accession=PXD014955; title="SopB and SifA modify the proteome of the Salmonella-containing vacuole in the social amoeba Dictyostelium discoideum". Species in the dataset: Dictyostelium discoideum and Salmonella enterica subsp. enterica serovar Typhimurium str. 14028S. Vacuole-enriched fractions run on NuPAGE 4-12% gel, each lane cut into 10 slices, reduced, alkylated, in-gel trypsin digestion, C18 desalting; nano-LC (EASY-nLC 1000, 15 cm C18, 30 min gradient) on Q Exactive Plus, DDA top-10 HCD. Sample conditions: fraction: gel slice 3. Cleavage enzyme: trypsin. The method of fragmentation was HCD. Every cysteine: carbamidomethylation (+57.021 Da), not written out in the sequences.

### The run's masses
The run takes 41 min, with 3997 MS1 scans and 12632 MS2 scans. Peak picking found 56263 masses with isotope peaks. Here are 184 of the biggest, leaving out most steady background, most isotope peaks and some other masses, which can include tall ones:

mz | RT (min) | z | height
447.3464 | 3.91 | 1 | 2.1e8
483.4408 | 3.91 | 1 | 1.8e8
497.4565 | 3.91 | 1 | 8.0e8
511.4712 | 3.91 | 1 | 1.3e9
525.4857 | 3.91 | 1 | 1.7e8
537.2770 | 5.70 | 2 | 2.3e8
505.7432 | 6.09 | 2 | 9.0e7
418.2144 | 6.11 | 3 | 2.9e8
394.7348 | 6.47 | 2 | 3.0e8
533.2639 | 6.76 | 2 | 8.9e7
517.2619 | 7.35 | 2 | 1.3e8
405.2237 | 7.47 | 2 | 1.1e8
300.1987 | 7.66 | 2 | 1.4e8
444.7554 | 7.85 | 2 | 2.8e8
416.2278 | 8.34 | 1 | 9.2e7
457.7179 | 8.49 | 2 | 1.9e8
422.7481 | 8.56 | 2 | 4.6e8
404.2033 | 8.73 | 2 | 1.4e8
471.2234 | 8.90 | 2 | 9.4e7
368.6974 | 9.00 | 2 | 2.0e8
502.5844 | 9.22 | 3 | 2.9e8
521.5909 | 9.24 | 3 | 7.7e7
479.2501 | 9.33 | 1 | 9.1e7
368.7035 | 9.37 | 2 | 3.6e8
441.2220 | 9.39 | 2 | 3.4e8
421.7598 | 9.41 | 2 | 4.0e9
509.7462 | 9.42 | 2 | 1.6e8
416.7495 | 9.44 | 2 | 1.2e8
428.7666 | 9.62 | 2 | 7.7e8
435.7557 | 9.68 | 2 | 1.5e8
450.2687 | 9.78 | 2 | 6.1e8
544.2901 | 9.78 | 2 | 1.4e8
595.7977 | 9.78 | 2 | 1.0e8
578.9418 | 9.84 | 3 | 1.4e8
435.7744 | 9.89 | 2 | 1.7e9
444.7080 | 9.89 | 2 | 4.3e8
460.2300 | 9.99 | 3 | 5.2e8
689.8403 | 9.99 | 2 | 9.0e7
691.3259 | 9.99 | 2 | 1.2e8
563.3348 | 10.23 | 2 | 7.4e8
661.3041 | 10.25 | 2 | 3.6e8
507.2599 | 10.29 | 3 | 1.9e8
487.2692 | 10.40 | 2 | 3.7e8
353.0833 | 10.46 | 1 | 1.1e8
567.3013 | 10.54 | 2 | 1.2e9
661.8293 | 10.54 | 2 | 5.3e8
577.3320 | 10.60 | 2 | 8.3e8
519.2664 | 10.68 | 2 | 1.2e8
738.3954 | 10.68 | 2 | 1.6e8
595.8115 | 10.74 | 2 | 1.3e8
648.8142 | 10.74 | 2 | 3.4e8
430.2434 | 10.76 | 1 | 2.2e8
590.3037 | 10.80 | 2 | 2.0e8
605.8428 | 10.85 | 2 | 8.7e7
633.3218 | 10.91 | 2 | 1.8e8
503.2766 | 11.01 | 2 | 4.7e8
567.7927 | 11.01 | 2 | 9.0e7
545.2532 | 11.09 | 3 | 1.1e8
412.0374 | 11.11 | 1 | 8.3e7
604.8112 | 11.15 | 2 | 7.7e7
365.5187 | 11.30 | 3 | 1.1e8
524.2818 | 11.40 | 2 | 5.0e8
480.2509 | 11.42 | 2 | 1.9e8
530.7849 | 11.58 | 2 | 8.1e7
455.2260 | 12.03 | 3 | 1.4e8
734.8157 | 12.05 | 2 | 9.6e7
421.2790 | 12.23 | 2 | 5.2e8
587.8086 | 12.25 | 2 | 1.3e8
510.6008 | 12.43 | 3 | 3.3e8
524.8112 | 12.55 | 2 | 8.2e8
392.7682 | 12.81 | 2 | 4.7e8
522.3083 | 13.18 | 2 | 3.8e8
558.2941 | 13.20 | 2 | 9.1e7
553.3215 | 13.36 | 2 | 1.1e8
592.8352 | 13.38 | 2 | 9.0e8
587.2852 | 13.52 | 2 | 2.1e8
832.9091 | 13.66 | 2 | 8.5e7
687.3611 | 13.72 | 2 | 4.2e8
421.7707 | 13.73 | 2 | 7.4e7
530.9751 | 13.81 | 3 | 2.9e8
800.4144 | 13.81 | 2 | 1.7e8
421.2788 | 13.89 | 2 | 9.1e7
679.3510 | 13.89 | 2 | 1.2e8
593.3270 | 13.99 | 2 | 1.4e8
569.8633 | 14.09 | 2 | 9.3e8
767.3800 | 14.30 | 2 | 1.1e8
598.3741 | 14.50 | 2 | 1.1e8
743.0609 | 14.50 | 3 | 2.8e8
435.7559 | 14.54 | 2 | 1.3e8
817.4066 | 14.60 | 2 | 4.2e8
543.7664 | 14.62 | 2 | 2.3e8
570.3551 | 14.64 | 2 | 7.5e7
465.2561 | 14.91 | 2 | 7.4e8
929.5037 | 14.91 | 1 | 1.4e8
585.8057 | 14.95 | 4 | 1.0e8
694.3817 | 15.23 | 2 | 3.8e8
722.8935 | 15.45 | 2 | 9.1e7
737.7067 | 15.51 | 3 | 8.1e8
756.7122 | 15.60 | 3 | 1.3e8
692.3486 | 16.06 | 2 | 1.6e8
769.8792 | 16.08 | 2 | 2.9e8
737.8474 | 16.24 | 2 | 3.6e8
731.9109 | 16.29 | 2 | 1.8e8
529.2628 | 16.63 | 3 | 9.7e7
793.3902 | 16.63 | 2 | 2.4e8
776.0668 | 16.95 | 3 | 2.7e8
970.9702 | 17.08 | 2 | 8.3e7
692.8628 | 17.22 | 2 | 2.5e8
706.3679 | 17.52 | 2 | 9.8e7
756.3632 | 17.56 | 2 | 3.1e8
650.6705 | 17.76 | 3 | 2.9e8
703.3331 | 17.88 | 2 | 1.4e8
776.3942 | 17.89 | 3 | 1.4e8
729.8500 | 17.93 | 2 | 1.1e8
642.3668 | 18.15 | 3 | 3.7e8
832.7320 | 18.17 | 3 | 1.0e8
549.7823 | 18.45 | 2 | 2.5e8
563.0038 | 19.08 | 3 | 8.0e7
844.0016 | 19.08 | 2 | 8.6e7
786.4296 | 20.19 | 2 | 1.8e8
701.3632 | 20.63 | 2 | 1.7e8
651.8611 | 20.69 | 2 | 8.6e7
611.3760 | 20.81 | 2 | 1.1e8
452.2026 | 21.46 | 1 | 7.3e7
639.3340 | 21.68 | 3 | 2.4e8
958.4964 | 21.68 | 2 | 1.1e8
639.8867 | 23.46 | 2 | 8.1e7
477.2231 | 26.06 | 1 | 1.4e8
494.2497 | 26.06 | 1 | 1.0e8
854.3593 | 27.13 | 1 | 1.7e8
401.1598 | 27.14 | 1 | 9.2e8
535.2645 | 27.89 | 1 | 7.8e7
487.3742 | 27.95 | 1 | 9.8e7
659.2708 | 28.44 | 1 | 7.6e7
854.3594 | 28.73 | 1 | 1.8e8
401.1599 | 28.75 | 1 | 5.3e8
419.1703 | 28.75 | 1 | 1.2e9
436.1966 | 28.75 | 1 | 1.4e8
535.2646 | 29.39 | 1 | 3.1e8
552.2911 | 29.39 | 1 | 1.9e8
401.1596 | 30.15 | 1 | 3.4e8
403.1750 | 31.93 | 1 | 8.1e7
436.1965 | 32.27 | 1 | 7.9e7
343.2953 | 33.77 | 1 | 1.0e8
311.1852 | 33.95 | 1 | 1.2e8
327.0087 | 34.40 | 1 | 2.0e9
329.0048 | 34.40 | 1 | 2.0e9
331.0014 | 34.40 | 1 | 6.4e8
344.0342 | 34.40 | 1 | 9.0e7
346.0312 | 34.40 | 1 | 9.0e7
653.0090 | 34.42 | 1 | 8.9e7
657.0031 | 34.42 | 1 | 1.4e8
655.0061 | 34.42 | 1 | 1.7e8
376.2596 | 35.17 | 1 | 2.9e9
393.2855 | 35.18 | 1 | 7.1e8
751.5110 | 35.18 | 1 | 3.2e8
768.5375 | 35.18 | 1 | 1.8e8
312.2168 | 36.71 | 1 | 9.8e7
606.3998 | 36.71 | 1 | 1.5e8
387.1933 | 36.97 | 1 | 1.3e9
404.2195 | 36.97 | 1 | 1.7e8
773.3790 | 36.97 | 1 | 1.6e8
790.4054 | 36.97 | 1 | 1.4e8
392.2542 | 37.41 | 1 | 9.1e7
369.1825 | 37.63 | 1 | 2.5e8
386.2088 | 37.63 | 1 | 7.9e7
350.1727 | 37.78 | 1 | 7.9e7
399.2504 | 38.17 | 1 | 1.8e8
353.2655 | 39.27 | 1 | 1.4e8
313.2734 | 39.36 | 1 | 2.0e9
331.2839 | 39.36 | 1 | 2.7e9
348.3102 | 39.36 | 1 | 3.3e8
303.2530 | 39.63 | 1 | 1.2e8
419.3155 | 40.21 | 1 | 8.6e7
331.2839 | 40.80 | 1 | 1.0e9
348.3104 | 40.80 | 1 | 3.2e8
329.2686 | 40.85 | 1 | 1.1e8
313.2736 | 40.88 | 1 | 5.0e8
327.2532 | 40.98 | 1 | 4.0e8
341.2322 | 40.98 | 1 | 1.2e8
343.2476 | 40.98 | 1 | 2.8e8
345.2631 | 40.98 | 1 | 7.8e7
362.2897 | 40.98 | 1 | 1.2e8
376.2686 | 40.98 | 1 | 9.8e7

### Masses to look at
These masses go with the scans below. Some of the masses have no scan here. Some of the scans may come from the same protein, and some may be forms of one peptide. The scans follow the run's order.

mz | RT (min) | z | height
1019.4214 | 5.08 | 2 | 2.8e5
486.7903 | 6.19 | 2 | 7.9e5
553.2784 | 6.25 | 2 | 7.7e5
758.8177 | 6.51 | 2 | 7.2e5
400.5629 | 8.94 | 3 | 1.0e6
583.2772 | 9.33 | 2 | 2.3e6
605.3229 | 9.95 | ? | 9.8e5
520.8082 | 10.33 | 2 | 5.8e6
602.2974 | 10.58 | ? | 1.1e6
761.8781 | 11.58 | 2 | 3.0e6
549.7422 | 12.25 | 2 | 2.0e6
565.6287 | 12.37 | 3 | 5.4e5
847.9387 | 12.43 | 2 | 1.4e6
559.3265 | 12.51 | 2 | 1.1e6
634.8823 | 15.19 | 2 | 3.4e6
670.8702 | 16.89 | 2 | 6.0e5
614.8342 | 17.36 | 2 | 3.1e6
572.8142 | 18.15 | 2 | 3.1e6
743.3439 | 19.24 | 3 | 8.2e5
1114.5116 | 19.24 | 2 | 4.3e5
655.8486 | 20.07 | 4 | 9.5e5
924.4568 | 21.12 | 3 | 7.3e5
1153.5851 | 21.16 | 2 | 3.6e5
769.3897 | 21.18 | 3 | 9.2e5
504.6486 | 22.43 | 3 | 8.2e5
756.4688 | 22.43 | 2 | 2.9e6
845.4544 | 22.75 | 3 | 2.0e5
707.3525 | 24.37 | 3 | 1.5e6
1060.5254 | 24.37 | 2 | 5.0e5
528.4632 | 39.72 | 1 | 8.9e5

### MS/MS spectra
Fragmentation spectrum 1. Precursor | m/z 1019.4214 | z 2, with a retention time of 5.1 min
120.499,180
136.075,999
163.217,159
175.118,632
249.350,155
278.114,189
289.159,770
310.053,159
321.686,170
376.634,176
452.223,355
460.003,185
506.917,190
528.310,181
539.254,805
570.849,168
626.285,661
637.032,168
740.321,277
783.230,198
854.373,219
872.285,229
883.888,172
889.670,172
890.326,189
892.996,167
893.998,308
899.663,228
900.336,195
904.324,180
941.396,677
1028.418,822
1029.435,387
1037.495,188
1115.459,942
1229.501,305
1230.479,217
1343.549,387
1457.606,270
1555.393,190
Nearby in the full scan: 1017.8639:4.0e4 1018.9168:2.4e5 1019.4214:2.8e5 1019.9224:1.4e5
Best hit: TSYNNNNNSSSNNSSYNR at M+1
ID confidence: 99%
From: Dynamin-A (dymA, Q94464)
Ions assigned: 136.075: immonium Y | 175.118: y(1) | 278.114: int. YN | 289.159: y(2) | 452.223: y(3) | 539.254: y(4) | 626.285: y(5) | 740.321: y(6) | 854.373: y(7) | 941.396: y(8) | 1028.418: y(9) | 1115.459: y(10) | 1229.501: y(11) | 1343.549: y(12) | 1457.606: y(13)

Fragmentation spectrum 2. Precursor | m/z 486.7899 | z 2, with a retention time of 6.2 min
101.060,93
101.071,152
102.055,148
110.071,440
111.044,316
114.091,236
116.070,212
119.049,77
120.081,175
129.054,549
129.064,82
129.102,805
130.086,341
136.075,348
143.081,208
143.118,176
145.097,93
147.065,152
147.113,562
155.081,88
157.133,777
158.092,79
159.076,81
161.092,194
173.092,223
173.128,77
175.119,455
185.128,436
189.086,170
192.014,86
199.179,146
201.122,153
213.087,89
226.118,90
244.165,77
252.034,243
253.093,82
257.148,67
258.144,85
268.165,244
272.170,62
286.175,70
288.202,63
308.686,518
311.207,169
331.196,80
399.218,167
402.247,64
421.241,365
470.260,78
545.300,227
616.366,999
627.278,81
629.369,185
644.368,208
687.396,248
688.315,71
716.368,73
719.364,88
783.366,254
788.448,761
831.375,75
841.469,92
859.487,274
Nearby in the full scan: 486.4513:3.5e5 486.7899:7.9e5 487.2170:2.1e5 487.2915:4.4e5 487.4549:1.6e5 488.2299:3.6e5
Best hit: IATAPTTVAK
ID confidence: 90%
From: CAATT-binding protein (DDB_G0279205, Q54X54)
Ions assigned: 129.102: y(1)-H2O | 130.086: y(1)-NH3 | 145.097: int. AT-CO | 147.113: y(1) | 155.081: int. AT-H2O | 157.133: a(2) | 173.092: int. AT | 185.128: b(2) | 201.122: y(2)-NH3 | 268.165: b(3)-H2O | 286.175: b(3) | 308.686: y(6)²⁺ | 421.241: y(9)-H2O²⁺ | 470.260: int. PTTVA | 616.366: y(6) | 687.396: y(7) | 788.448: y(8) | 841.469: y(9)-H2O | 859.487: y(9)

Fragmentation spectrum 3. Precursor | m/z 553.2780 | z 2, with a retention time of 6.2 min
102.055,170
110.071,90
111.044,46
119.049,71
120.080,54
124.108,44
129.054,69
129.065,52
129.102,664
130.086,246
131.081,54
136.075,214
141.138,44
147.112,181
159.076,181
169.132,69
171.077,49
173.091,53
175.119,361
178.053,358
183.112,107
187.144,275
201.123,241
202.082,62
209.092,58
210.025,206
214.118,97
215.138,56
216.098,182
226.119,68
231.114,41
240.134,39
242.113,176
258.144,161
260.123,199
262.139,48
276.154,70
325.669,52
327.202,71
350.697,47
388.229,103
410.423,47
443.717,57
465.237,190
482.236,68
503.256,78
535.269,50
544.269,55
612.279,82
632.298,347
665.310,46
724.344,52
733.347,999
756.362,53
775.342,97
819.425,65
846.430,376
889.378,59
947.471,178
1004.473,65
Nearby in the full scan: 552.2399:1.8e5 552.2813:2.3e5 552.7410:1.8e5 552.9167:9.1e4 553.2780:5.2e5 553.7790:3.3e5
Best hit: TGTLTEDNVR
ID confidence: 99%
From: Magnesium-transporting ATPase, P-type 1 (DDB_G0268810, Q55EN7)
Ions assigned: 102.055: immonium E | 131.081: a(2) | 159.076: b(2) | 175.119: y(1) | 242.113: b(3)-H2O | 260.123: b(3) | 388.229: y(3) | 465.237: y(8)-H2O²⁺ | 503.256: y(4) | 544.269: precursor-H2O²⁺ | 632.298: y(5) | 733.347: y(6) | 846.430: y(7) | 947.471: y(8)

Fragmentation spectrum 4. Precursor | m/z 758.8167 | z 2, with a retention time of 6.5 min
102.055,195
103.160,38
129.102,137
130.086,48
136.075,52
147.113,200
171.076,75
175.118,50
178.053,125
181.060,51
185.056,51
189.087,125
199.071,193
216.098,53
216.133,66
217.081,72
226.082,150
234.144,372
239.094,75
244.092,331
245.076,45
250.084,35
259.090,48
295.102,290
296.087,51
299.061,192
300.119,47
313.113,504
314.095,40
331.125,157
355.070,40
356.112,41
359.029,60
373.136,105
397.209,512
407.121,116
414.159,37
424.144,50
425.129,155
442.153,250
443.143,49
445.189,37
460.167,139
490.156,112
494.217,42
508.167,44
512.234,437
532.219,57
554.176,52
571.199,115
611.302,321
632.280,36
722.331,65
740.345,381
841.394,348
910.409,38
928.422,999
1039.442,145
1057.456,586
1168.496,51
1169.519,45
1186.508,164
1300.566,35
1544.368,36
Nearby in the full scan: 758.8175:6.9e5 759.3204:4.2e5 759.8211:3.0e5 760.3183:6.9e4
Best hit: ESNEESTEVDYSK
ID confidence: 99%
From: ATP synthase F(1) complex catalytic subunit beta, mitochondrial (atp5f1b, Q55CS9)
Ions assigned: 102.055: a(1) | 129.102: y(1)-H2O | 130.086: y(1)-NH3 | 136.075: immonium Y | 147.113: y(1) | 189.087: a(2) | 199.071: b(2)-H2O | 216.098: int. NE-CO | 216.133: y(2)-H2O | 217.081: b(2) | 226.082: int. NE-H2O | 234.144: y(2) | 244.092: int. NE | 259.090: int. EE | 313.113: b(3)-H2O | 314.095: b(3)-NH3 | 331.125: b(3) | 373.136: int. NEE | 397.209: y(3) | 442.153: b(4)-H2O | 443.143: b(4)-NH3 | 445.189: int. TEVD | 460.167: b(4) | 494.217: y(4)-H2O | 512.234: y(4) | 571.199: b(5)-H2O | 611.302: y(5) | 722.331: y(6)-H2O | 740.345: y(6) | 841.394: y(7) | 910.409: y(8)-H2O | 928.422: y(8) | 1057.456: y(9) | 1168.496: y(10)-H2O | 1186.508: y(10) | 1300.566: y(11)

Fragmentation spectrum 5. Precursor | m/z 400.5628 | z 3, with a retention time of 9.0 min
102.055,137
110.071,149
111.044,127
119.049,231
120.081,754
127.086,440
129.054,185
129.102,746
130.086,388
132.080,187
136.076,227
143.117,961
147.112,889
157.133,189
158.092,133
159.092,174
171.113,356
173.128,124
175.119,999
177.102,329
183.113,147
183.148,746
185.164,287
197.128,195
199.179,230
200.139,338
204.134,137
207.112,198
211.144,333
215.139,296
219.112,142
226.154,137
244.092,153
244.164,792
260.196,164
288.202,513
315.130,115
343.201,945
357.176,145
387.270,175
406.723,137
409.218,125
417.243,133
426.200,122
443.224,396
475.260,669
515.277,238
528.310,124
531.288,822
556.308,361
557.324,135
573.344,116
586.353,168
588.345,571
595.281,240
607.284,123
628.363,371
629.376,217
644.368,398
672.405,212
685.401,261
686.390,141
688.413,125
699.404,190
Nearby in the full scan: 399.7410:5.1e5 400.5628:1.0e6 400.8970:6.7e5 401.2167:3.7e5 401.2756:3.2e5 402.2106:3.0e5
Best hit: KANEIINEIR
ID confidence: 99%
From: Dynamin-A (dymA, Q94464)
Ions assigned: 102.055: immonium E | 158.092: y(1)-NH3 | 175.119: y(1) | 183.113: b(2)-NH3 | 200.139: b(2) | 288.202: y(2) | 315.130: int. ANE | 357.176: int. NEI | 417.243: y(3) | 426.200: b(4)-NH3 | 443.224: b(4) | 528.310: a(5) | 531.288: y(4) | 556.308: b(5) | 644.368: y(5)

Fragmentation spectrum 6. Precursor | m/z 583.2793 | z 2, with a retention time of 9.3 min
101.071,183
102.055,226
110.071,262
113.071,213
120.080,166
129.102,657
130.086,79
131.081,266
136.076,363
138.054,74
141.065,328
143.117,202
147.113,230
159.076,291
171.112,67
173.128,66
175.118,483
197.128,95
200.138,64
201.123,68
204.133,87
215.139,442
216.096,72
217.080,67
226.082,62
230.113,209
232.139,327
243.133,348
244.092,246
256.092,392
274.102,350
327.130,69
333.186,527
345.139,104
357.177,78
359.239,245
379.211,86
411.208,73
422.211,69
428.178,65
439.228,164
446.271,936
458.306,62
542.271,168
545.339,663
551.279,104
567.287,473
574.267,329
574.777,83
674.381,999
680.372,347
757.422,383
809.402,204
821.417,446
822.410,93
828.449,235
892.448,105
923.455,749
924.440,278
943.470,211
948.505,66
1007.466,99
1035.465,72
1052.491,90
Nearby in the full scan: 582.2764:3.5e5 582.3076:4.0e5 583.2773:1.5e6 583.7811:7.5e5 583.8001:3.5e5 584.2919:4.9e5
Best hit: GTDAM[Oxidation]EVLTGR
ID confidence: 99%
From: Dynamin-A (dymA, Q94464)
Ions assigned: 102.055: immonium E | 131.081: a(2) | 141.065: b(2)-H2O | 159.076: b(2) | 175.118: y(1) | 197.128: int. LT-H2O | 215.139: int. LT | 217.080: int. TD | 232.139: y(2) | 256.092: b(3)-H2O | 274.102: b(3) | 327.130: b(4)-H2O | 333.186: y(3) | 345.139: b(4) | 379.211: y(7)-CH4SO²⁺ | 411.208: y(7)²⁺ | 428.178: b(5)-CH4SO | 446.271: y(4) | 545.339: y(5) | 551.279: precursor-CH4SO²⁺ | 574.267: precursor-H2O²⁺ | 674.381: y(6) | 757.422: y(7)-CH4SO | 821.417: y(7) | 828.449: y(8)-CH4SO | 892.448: y(8)

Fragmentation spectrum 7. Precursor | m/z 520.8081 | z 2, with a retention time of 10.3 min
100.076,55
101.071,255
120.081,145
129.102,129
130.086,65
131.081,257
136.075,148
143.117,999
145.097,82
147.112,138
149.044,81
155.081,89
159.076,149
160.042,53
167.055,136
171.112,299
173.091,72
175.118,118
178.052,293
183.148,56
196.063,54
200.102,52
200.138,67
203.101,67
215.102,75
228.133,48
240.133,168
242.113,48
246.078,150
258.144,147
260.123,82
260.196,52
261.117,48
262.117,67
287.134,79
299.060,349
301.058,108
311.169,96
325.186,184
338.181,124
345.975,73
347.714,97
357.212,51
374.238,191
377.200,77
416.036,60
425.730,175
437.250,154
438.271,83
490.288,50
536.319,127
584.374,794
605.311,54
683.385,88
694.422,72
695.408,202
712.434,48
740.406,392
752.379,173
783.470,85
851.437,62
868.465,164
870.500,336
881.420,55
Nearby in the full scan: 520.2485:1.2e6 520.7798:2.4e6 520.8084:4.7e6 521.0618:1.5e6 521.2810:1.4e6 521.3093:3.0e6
Best hit: GISAQPINLK
ID confidence: 99%
From: Dynamin-A (dymA, Q94464)
Ions assigned: 101.071: immonium Q | 129.102: y(1)-H2O | 130.086: y(1)-NH3 | 143.117: a(2) | 147.112: y(1) | 171.112: b(2) | 240.133: b(3)-H2O | 258.144: b(3) | 260.196: y(2) | 287.134: int. SAQ | 311.169: b(4)-H2O | 325.186: int. PIN | 357.212: y(3)-NH3 | 374.238: y(3) | 438.271: int. PINL | 584.374: y(5) | 695.408: y(6)-NH3 | 712.434: y(6) | 783.470: y(7) | 870.500: y(8)

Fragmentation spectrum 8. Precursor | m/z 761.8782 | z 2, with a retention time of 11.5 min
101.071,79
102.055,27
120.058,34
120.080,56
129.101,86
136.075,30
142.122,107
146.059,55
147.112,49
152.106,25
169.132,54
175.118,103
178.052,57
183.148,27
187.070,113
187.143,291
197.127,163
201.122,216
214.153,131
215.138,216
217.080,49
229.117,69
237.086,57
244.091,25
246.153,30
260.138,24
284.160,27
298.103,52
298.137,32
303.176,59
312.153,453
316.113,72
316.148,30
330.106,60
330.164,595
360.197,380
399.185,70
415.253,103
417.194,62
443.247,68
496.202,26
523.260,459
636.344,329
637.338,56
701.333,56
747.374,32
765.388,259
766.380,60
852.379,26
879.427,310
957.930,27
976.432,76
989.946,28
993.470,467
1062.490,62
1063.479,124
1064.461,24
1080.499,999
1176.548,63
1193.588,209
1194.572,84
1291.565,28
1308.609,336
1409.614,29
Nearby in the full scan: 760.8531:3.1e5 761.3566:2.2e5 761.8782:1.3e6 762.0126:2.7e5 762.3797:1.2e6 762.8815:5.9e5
Best hit: LTDLSNNELYGGAR
ID confidence: 99%
From: Dynamin-A (dymA, Q94464)
Ions assigned: 102.055: immonium E | 136.075: immonium Y | 175.118: y(1) | 187.143: a(2) | 197.127: b(2)-H2O | 201.122: int. LS | 215.138: b(2) | 217.080: int. TD | 229.117: int. DL | 244.091: int. NE | 246.153: y(2) | 298.137: int. DLS-H2O | 303.176: y(3) | 312.153: b(3)-H2O | 316.148: int. DLS | 330.164: b(3) | 360.197: y(4) | 415.253: a(4) | 417.194: int. TDLS | 443.247: b(4) | 523.260: y(5) | 636.344: y(6) | 747.374: y(7)-H2O | 765.388: y(7) | 879.427: y(8) | 993.470: y(9) | 1062.490: y(10)-H2O | 1063.479: y(10)-NH3 | 1080.499: y(10) | 1176.548: y(11)-NH3 | 1193.588: y(11) | 1308.609: y(12)

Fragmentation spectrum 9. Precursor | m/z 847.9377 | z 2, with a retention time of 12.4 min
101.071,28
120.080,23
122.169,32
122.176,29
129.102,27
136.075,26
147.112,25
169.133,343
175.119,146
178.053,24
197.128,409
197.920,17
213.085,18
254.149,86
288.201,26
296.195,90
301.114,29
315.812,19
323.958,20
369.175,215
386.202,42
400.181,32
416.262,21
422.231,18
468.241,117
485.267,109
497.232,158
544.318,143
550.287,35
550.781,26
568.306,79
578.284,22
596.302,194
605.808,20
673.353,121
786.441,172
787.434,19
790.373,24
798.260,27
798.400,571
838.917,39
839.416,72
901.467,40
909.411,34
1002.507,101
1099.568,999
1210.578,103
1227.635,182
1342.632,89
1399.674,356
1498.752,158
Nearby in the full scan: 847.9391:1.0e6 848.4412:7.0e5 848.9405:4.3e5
Best hit: VPVGDQPTDIEQQIR
ID confidence: 99%
From: Dynamin-A (dymA, Q94464)
Ions assigned: 101.071: immonium Q | 169.133: a(2) | 175.119: y(1) | 197.128: b(2) | 254.149: int. PVG | 288.201: y(2) | 296.195: b(3) | 301.114: int. GDQ | 369.175: int. PVGD | 400.181: int. VGDQ | 416.262: y(3) | 468.241: b(5) | 497.232: int. PVGDQ | 544.318: y(4) | 550.287: y(9)²⁺ | 568.306: a(6) | 578.284: b(6)-H2O | 596.302: b(6) | 605.808: y(10)-NH3²⁺ | 673.353: y(5) | 786.441: y(6) | 798.400: y(14)²⁺ | 838.917: precursor-H2O²⁺ | 839.416: precursor-NH3²⁺ | 901.467: y(7) | 1002.507: y(8) | 1099.568: y(9) | 1227.635: y(10) | 1399.674: y(12) | 1498.752: y(13)

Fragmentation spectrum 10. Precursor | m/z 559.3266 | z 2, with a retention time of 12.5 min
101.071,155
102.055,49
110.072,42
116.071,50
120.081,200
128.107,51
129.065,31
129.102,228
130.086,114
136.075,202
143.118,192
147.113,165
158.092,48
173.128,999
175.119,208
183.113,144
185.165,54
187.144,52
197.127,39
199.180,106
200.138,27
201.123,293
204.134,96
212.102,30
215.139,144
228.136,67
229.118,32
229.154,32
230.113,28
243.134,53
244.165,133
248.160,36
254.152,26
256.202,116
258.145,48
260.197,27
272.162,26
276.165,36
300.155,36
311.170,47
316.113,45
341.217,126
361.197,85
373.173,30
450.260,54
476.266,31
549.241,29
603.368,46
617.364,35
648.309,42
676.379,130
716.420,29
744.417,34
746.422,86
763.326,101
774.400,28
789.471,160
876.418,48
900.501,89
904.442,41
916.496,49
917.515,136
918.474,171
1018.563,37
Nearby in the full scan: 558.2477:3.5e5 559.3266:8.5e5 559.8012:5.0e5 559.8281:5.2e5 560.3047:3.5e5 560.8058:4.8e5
Best hit: VTQLSIESLK
ID confidence: 99%
From: Probable serine/threonine-protein kinase DDB_G0278535 (DDB_G0278535, Q54XX5)
Ions assigned: 101.071: immonium Q | 102.055: immonium E | 129.102: y(1)-H2O | 130.086: y(1)-NH3 | 147.113: y(1) | 173.128: a(2) | 183.113: b(2)-H2O | 201.123: b(2) | 260.197: y(2) | 311.170: b(3)-H2O | 450.260: y(8)-H2O²⁺ | 476.266: y(4) | 676.379: y(6) | 789.471: y(7) | 900.501: y(8)-NH3 | 917.515: y(8) | 1018.563: y(9)

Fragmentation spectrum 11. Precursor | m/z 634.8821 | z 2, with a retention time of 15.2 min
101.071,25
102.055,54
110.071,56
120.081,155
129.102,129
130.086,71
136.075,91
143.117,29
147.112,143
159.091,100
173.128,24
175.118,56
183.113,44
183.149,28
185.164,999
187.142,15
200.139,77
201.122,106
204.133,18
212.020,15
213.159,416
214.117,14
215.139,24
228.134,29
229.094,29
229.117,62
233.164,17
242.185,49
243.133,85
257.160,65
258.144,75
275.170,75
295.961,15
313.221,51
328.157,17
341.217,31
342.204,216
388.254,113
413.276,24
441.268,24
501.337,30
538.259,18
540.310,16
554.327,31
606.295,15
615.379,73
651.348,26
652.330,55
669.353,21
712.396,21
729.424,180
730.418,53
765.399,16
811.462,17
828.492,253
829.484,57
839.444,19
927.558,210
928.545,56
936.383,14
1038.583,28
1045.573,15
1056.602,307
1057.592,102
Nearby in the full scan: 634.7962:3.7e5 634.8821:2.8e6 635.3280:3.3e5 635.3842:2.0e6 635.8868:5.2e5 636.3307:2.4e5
Best hit: VIEVVNNLLQK
ID confidence: 99%
From: Dynamin-A (dymA, Q94464)
Ions assigned: 101.071: immonium Q | 102.055: immonium E | 129.102: y(1)-H2O | 130.086: y(1)-NH3 | 147.112: y(1) | 185.164: a(2) | 200.139: int. NL-CO | 201.122: int. EV-CO | 213.159: b(2) | 214.117: int. VN | 215.139: int. IE-CO | 228.134: int. NL | 229.094: int. NN | 229.117: int. EV | 243.133: int. IE | 257.160: y(2)-H2O | 258.144: y(2)-NH3 | 275.170: y(2) | 328.157: int. VNN | 341.217: int. NLL | 342.204: b(3) | 388.254: y(3) | 413.276: a(4) | 441.268: b(4) | 501.337: y(4) | 615.379: y(5) | 712.396: y(6)-NH3 | 729.424: y(6) | 811.462: y(7)-NH3 | 828.492: y(7) | 927.558: y(8) | 1038.583: y(9)-H2O | 1056.602: y(9)

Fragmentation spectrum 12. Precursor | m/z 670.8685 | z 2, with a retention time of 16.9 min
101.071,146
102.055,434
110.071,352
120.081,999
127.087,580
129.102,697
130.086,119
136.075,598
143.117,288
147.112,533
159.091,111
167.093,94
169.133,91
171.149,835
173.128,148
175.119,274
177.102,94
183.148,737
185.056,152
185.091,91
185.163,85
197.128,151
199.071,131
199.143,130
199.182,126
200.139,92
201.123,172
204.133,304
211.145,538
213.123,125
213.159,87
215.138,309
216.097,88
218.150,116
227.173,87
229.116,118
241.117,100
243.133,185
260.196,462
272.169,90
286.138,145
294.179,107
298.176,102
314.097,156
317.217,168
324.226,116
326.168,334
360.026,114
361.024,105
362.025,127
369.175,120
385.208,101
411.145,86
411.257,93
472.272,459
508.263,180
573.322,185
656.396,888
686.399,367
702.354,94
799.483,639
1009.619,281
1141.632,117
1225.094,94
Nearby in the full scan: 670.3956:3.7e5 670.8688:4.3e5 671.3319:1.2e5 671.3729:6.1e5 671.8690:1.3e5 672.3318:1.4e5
Best hit: DSEPILLTPDLK
ID confidence: 99%
From: Magnesium-transporting ATPase, P-type 1 (DDB_G0268810, Q55EN7)
Ions assigned: 102.055: immonium E | 129.102: y(1)-H2O | 130.086: y(1)-NH3 | 147.112: y(1) | 185.056: b(2)-H2O | 260.196: y(2) | 314.097: b(3)-H2O | 324.226: int. PIL | 326.168: int. PDL | 411.145: b(4)-H2O | 472.272: y(4) | 573.322: y(5) | 686.399: y(6) | 799.483: y(7) | 1009.619: y(9)

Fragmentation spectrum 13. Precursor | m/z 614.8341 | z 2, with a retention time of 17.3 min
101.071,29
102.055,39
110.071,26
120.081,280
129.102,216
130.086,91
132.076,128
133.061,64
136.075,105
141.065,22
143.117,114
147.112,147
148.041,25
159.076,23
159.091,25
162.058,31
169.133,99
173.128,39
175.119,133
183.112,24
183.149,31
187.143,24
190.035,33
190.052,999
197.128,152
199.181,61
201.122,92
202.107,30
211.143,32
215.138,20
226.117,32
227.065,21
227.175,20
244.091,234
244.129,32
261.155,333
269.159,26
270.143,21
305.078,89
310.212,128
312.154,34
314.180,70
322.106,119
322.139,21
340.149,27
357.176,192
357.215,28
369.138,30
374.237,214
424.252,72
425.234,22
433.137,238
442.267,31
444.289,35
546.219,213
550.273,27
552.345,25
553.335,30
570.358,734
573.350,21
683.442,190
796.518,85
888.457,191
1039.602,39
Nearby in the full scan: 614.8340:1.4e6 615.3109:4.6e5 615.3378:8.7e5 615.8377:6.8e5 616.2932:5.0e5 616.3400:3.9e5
Best hit: [Acetyl]-M[Oxidation]DQLIPVINK
ID confidence: 99%
From: Dynamin-A (dymA, Q94464)
Ions assigned: 101.071: immonium Q | 129.102: y(1)-H2O | 130.086: y(1)-NH3 | 147.112: y(1) | 162.058: a(1) | 169.133: int. PV-CO | 183.149: int. IP-CO | 190.052: b(1) | 197.128: int. PV | 199.181: int. LI-CO | 211.143: int. IP | 227.175: int. LI | 244.091: int. DQ | 244.129: y(2)-NH3 | 261.155: y(2) | 305.078: b(2) | 310.212: int. IPV | 357.176: int. DQL | 357.215: y(3)-NH3 | 369.138: b(3)-CH4SO | 374.237: y(3) | 424.252: int. PVIN | 433.137: b(3) | 546.219: b(4) | 553.335: y(5)-NH3 | 570.358: y(5) | 683.442: y(6) | 796.518: y(7) | 1039.602: y(9)

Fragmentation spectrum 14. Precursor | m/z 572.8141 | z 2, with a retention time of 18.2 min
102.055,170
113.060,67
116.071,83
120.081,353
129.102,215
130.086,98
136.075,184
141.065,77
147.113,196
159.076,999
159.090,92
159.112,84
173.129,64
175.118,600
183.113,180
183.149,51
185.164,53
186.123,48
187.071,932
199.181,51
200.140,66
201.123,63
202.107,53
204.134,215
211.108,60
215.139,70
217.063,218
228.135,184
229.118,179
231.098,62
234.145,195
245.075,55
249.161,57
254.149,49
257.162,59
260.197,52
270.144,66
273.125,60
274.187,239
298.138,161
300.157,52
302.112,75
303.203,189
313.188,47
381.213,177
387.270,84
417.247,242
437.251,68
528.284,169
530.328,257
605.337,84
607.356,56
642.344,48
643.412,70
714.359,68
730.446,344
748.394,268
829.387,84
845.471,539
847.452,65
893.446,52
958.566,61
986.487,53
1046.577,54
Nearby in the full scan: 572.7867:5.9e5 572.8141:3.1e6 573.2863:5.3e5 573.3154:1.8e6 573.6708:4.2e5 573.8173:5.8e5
Best hit: DALDSILNVGK
ID confidence: 99%
From: Uncharacterized protein (DDB_G0275389, Q553N9)
Ions assigned: 129.102: y(1)-H2O | 130.086: y(1)-NH3 | 147.113: y(1) | 159.076: a(2) | 173.129: int. SI-CO | 183.113: int. SI-H2O | 186.123: y(2)-H2O | 187.071: b(2) | 200.140: int. LN-CO | 201.123: int. SI | 204.134: y(2) | 228.135: int. LN | 229.118: int. LD | 300.157: b(3) | 303.203: y(3) | 417.247: y(4) | 530.328: y(5) | 643.412: y(6) | 730.446: y(7) | 845.471: y(8) | 958.566: y(9)

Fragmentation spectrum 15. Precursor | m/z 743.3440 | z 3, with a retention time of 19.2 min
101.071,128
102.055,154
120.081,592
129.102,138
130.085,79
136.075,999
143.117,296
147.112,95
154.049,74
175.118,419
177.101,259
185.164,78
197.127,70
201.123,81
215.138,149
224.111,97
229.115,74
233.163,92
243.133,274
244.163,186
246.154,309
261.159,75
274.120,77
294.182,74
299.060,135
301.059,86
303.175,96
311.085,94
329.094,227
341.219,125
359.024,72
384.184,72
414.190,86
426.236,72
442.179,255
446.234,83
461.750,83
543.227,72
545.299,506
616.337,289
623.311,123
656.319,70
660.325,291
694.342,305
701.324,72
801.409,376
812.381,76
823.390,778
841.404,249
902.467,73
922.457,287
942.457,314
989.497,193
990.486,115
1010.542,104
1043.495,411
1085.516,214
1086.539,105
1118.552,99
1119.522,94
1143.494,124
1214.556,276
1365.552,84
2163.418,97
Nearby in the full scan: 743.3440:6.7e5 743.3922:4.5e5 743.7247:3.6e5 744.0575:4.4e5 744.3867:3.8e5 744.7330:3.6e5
Best hit: LEEPSAQCVEYVYDELQR
ID confidence: 99%
From: Dynamin-A (dymA, Q94464)
Ions assigned: 101.071: immonium Q | 102.055: immonium E | 136.075: immonium Y | 175.118: y(1) | 215.138: a(2) | 243.133: b(2) | 303.175: y(2) | 384.184: int. PSAQ | 545.299: y(4) | 660.325: y(5) | 823.390: y(6) | 922.457: y(7) | 1085.516: y(8) | 1143.494: b(10) | 1214.556: y(9)

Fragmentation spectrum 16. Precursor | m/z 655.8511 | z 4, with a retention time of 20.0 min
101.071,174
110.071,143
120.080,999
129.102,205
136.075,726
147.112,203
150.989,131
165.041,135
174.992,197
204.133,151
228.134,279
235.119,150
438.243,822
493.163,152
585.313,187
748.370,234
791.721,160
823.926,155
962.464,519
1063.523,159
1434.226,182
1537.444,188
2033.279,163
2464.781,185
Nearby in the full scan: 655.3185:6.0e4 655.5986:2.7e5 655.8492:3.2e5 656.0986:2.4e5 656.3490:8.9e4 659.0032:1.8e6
Best hit: LNENQGVVHQVIGAVVDVYFPHGK at M+1
ID confidence: 85%
From: ATP synthase F(1) complex catalytic subunit beta, mitochondrial (atp5f1b, Q55CS9)
Ions assigned: 101.071: immonium Q | 110.071: immonium H | 120.080: immonium F | 129.102: y(1)-H2O | 136.075: immonium Y | 147.112: y(1) | 204.133: y(2) | 228.134: b(2) | 235.119: int. PH | 438.243: y(4) | 585.313: y(5) | 748.370: y(6) | 962.464: y(8)

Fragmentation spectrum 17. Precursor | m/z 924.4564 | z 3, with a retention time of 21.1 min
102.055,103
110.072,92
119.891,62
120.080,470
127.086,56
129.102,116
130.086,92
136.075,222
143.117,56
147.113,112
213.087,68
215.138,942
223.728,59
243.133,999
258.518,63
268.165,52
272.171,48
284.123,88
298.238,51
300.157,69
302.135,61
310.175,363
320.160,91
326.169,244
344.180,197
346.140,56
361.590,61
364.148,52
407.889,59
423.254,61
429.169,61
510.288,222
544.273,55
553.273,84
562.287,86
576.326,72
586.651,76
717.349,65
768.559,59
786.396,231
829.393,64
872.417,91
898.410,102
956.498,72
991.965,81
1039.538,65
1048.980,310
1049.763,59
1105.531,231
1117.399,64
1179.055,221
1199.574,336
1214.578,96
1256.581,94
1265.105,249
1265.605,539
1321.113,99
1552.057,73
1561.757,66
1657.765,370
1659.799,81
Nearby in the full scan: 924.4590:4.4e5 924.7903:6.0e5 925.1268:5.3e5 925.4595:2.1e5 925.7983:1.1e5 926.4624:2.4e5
Best hit: IETAFINTSHPDFVGGEGIFESLYK
ID confidence: 99%
From: Dynamin-A (dymA, Q94464)
Ions assigned: 102.055: immonium E | 110.072: immonium H | 120.080: immonium F | 129.102: y(1)-H2O | 130.086: y(1)-NH3 | 136.075: immonium Y | 147.113: y(1) | 213.087: int. PD | 215.138: a(2) | 243.133: b(2) | 310.175: y(2) | 320.160: int. TAF | 326.169: b(3)-H2O | 344.180: b(3) | 364.148: int. FES | 423.254: y(3) | 510.288: y(4) | 544.273: b(5)-H2O | 562.287: b(5) | 786.396: y(6) | 829.393: y(15)²⁺ | 956.498: y(8) | 991.965: y(18)²⁺ | 1048.980: y(19)²⁺ | 1105.531: y(20)²⁺ | 1179.055: y(21)²⁺ | 1199.574: y(11) | 1214.578: y(22)²⁺ | 1256.581: y(23)-NH3²⁺ | 1265.105: y(23)²⁺ | 1265.605: y(23)²⁺ iso1 | 1321.113: y(24)-NH3²⁺ | 1657.765: y(15)

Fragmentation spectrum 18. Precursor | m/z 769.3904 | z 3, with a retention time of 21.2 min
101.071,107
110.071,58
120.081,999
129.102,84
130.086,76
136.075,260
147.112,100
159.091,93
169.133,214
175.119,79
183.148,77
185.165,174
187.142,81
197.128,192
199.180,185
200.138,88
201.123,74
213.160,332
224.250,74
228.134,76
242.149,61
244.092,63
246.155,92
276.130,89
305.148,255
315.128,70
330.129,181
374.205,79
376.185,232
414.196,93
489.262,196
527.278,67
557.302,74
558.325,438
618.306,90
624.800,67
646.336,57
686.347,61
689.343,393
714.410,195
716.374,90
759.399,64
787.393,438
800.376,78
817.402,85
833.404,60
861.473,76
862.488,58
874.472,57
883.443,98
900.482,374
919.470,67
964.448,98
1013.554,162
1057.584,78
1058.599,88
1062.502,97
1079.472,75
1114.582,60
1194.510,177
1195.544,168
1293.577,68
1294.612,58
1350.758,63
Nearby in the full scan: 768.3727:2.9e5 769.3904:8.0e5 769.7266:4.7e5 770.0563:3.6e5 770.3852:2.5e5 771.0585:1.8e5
Best hit: LPYINDALIVDDFQAENVEK
ID confidence: 99%
From: ATP synthase F(1) complex catalytic subunit beta, mitochondrial (atp5f1b, Q55CS9)
Ions assigned: 101.071: immonium Q | 120.081: immonium F | 129.102: y(1)-H2O | 130.086: y(1)-NH3 | 136.075: immonium Y | 147.112: y(1) | 183.148: a(2) | 185.165: int. IV-CO | 200.138: int. IN-CO | 213.160: int. IV | 228.134: int. IN | 244.092: int. EN | 276.130: int. FQ | 315.128: int. AEN | 330.129: int. VDD | 374.205: b(3) | 414.196: int. INDA | 489.262: y(4) | 618.306: y(5) | 689.343: y(6) | 759.399: a(7) | 787.393: b(7) | 800.376: y(7)-NH3 | 817.402: y(7) | 883.443: b(8)-NH3 | 900.482: b(8) | 1013.554: b(9) | 1194.510: y(10) | 1293.577: y(11)

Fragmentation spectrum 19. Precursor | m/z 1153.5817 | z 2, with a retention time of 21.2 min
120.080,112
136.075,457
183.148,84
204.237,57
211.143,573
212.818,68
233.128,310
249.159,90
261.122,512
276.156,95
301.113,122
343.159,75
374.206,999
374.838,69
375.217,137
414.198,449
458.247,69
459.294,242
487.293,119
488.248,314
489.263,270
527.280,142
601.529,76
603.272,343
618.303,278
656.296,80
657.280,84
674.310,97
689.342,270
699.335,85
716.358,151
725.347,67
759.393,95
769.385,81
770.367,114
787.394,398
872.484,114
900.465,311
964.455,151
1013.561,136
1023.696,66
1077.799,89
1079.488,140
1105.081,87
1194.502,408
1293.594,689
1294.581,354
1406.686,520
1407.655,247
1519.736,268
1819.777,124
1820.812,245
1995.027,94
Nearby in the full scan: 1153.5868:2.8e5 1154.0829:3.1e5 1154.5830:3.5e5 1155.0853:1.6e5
Same neutral mass as scan 18, in a different charge state and at about the same time. Shared peaks include scan 18's b(7), b(8), b(9), y(4), y(5), y(6), y(10) and y(11).
Best hit: LPYINDALIVDDFQAENVEK
ID confidence: 99%
From: ATP synthase F(1) complex catalytic subunit beta, mitochondrial (atp5f1b, Q55CS9)
Ions assigned: 120.080: immonium F | 136.075: immonium Y | 183.148: a(2) | 211.143: b(2) | 233.128: int. PY-CO | 261.122: int. PY | 276.156: y(2) | 301.113: int. NDA | 343.159: int. IND | 374.206: b(3) | 375.217: y(3) | 414.198: int. INDA | 459.294: a(4) | 487.293: b(4) | 488.248: int. PYIN | 489.263: y(4) | 603.272: int. PYIND | 618.303: y(5) | 674.310: int. PYINDA | 689.342: y(6) | 699.335: b(6)-NH3 | 716.358: b(6) | 769.385: b(7)-H2O | 770.367: b(7)-NH3 | 787.394: b(7) | 872.484: a(8) | 900.465: b(8) | 964.455: y(8) | 1013.561: b(9) | 1079.488: y(9) | 1194.502: y(10) | 1293.594: y(11) | 1406.686: y(12) | 1519.736: y(13)

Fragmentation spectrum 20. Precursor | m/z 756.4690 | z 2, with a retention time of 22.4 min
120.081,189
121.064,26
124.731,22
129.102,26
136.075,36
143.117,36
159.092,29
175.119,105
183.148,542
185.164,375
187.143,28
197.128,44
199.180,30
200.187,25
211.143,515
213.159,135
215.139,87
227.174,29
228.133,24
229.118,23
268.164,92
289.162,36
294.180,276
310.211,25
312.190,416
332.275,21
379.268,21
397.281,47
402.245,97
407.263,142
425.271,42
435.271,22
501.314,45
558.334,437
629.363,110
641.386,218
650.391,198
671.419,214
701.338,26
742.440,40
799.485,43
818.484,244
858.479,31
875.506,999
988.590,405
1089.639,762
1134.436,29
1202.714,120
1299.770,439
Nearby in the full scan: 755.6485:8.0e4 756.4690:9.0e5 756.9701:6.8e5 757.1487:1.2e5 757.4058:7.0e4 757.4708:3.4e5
Best hit: VIPLTLGFIGVINR
ID confidence: 99%
From: Dynamin-A (dymA, Q94464)
Ions assigned: 120.081: immonium F | 175.119: y(1) | 183.148: int. IP-CO | 185.164: a(2) | 187.143: int. LT-CO | 197.128: int. LT-H2O | 211.143: int. IP | 213.159: b(2) | 215.139: int. LT | 228.133: int. IN | 289.162: y(2) | 294.180: int. PLT-H2O | 310.211: b(3) | 312.190: int. PLT | 402.245: y(3) | 425.271: int. IPLT | 501.314: y(4) | 558.334: y(5) | 629.363: int. PLTLGF | 641.386: y(12)-H2O²⁺ | 650.391: y(12)²⁺ | 671.419: y(6) | 818.484: y(7) | 858.479: y(8)-NH3 | 875.506: y(8) | 988.590: y(9) | 1089.639: y(10) | 1202.714: y(11) | 1299.770: y(12)

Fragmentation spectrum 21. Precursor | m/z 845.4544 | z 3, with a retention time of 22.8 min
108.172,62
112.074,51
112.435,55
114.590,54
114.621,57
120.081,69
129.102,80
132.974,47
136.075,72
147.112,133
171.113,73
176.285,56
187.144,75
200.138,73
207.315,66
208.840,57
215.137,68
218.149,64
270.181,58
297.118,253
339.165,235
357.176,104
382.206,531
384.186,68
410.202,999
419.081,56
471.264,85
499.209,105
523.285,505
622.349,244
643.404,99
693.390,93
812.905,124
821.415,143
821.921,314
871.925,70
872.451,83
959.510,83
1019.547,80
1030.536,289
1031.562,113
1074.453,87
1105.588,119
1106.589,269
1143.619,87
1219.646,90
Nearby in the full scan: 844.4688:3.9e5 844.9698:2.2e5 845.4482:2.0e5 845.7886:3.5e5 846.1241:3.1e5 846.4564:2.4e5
Best hit: [Gln->pyro-Glu]-QNAIIVAVTPANTDLANSDALQLAK
ID confidence: 99%
From: Dynamin-A (dymA, Q94464)
Ions assigned: 129.102: y(1)-H2O | 147.112: y(1) | 171.113: int. VA | 200.138: y(2)-H2O | 218.149: y(2) | 270.181: int. VAV | 297.118: b(3) | 382.206: a(4) | 384.186: int. TPAN | 410.202: b(4) | 499.209: int. PANTD | 523.285: b(5) | 622.349: b(6) | 643.404: y(6) | 693.390: b(7) | 812.905: y(16)-NH3²⁺ | 821.415: y(16)²⁺ | 959.510: y(9) | 1030.536: y(10) | 1143.619: y(11)

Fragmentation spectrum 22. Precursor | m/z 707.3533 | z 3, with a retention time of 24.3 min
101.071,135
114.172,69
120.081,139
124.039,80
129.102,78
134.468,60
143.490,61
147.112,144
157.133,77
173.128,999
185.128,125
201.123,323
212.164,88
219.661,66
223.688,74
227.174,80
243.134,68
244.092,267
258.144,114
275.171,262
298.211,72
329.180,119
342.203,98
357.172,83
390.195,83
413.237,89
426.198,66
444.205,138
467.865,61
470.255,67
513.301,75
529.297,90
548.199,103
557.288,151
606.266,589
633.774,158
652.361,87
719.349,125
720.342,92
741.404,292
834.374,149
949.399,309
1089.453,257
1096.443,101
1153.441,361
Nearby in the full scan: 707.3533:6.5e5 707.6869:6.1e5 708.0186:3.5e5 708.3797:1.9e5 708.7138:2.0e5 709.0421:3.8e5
Best hit: SLQDIIAILGM[Oxidation]DDLSEDQK
ID confidence: 99%
From: ATP synthase F(1) complex catalytic subunit beta, mitochondrial (atp5f1b, Q55CS9)
Ions assigned: 101.071: immonium Q | 129.102: y(1)-H2O | 147.112: y(1) | 157.133: int. IA-CO | 173.128: a(2) | 185.128: int. IA | 201.123: b(2) | 227.174: int. II | 244.092: int. QD | 258.144: y(2)-NH3 | 275.171: y(2) | 298.211: int. IIA | 329.180: b(3) | 357.172: int. LQD | 390.195: y(3) | 413.237: int. DIIA | 426.198: b(4)-H2O | 444.205: b(4) | 470.255: int. LQDI | 529.297: a(5) | 557.288: b(5) | 606.266: y(5) | 633.774: y(11)²⁺ | 652.361: b(6)-H2O | 719.349: y(6) | 741.404: b(7) | 834.374: y(7) | 949.399: y(8) | 1089.453: y(10)-CH4SO | 1096.443: y(9) | 1153.441: y(10)

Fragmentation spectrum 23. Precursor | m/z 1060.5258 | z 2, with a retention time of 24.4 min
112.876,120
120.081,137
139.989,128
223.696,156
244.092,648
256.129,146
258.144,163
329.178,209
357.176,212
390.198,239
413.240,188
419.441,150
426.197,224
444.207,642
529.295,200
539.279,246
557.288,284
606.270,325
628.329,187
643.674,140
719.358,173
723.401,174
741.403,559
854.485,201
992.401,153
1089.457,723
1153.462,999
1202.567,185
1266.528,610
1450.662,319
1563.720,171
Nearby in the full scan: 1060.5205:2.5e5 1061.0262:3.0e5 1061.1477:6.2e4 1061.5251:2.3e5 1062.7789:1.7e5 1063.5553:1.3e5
Same neutral mass as scan 22, at another charge and at about the same time. The peaks in common include that scan's b(3), b(4), b(5), b(7), y(3), y(5), y(6) and y(10).
Best hit: SLQDIIAILGM[Oxidation]DDLSEDQK
ID confidence: 99%
From: ATP synthase F(1) complex catalytic subunit beta, mitochondrial (atp5f1b, Q55CS9)
Ions assigned: 244.092: int. QD | 258.144: y(2)-NH3 | 329.178: b(3) | 357.176: int. LQD | 390.198: y(3) | 413.240: int. DIIA | 426.197: b(4)-H2O | 444.207: b(4) | 529.295: a(5) | 539.279: b(5)-H2O | 557.288: b(5) | 606.270: y(5) | 719.358: y(6) | 723.401: b(7)-H2O | 741.403: b(7) | 854.485: b(8) | 1089.457: y(10)-CH4SO | 1153.462: y(10) | 1266.528: y(11) | 1450.662: y(13) | 1563.720: y(14)

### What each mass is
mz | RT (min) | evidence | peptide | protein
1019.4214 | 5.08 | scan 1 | TSYNNNNNSSSNNSSYNR at M+1 | dymA
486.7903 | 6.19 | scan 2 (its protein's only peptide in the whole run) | IATAPTTVAK | CAATT-binding protein (Q54X54) (rests on one peptide)
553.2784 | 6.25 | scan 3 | TGTLTEDNVR | Magnesium-transporting ATPase, P-type 1 (Q55EN7)
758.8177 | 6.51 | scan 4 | ESNEESTEVDYSK | atp5f1b
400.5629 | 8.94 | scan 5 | KANEIINEIR | dymA
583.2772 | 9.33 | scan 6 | GTDAM[Oxidation]EVLTGR | dymA
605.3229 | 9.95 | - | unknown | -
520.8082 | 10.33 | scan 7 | GISAQPINLK | dymA
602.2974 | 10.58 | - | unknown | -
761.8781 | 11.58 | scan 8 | LTDLSNNELYGGAR | dymA
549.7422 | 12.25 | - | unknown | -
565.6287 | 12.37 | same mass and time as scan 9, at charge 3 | VPVGDQPTDIEQQIR | dymA
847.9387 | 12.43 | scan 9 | VPVGDQPTDIEQQIR | dymA
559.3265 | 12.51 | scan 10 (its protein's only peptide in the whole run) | VTQLSIESLK | DDB_G0278535 (rests on one peptide)
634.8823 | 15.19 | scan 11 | VIEVVNNLLQK | dymA
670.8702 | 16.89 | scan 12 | DSEPILLTPDLK | Magnesium-transporting ATPase, P-type 1 (Q55EN7)
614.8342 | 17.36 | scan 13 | [Acetyl]-M[Oxidation]DQLIPVINK | dymA
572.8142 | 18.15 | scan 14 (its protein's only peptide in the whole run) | DALDSILNVGK | Uncharacterized protein (Q553N9) (rests on one peptide)
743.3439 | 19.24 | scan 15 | LEEPSAQCVEYVYDELQR | dymA
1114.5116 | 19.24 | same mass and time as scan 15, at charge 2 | LEEPSAQCVEYVYDELQR | dymA
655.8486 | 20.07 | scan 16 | LNENQGVVHQVIGAVVDVYFPHGK at M+1 | atp5f1b
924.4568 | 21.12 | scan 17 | IETAFINTSHPDFVGGEGIFESLYK | dymA
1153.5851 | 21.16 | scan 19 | LPYINDALIVDDFQAENVEK | atp5f1b
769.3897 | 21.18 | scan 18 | LPYINDALIVDDFQAENVEK | atp5f1b
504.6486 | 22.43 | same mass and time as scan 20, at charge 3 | VIPLTLGFIGVINR | dymA
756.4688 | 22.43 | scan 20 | VIPLTLGFIGVINR | dymA
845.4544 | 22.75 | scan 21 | [Gln->pyro-Glu]-QNAIIVAVTPANTDLANSDALQLAK | dymA
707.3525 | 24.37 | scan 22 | SLQDIIAILGM[Oxidation]DDLSEDQK | atp5f1b
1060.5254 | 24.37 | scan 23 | SLQDIIAILGM[Oxidation]DDLSEDQK | atp5f1b
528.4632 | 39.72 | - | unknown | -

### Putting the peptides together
- Scans 1, 5, 6, 7, 8, 9, 11, 13, 15, 17, 20 and 21: 12 peptides of Dynamin-A (dymA, Q94464). These scans cover residues 1-10, 116-125, 145-159, 169-193, 215-239, 350-363, 422-439, 459-469, 484-508, 712-729 and 840-849 of its 853 residues.
- Scans 3 and 12: 2 peptides of Magnesium-transporting ATPase, P-type 1 (DDB_G0268810, Q55EN7). These scans cover residues 398-407 and 535-546 of its 954 residues.
- Scans 4, 16, 18, 19, 22 and 23: 4 peptides of ATP synthase F(1) complex catalytic subunit beta, mitochondrial (atp5f1b, Q55CS9). These scans cover residues 63-119 and 483-501 of its 651 residues.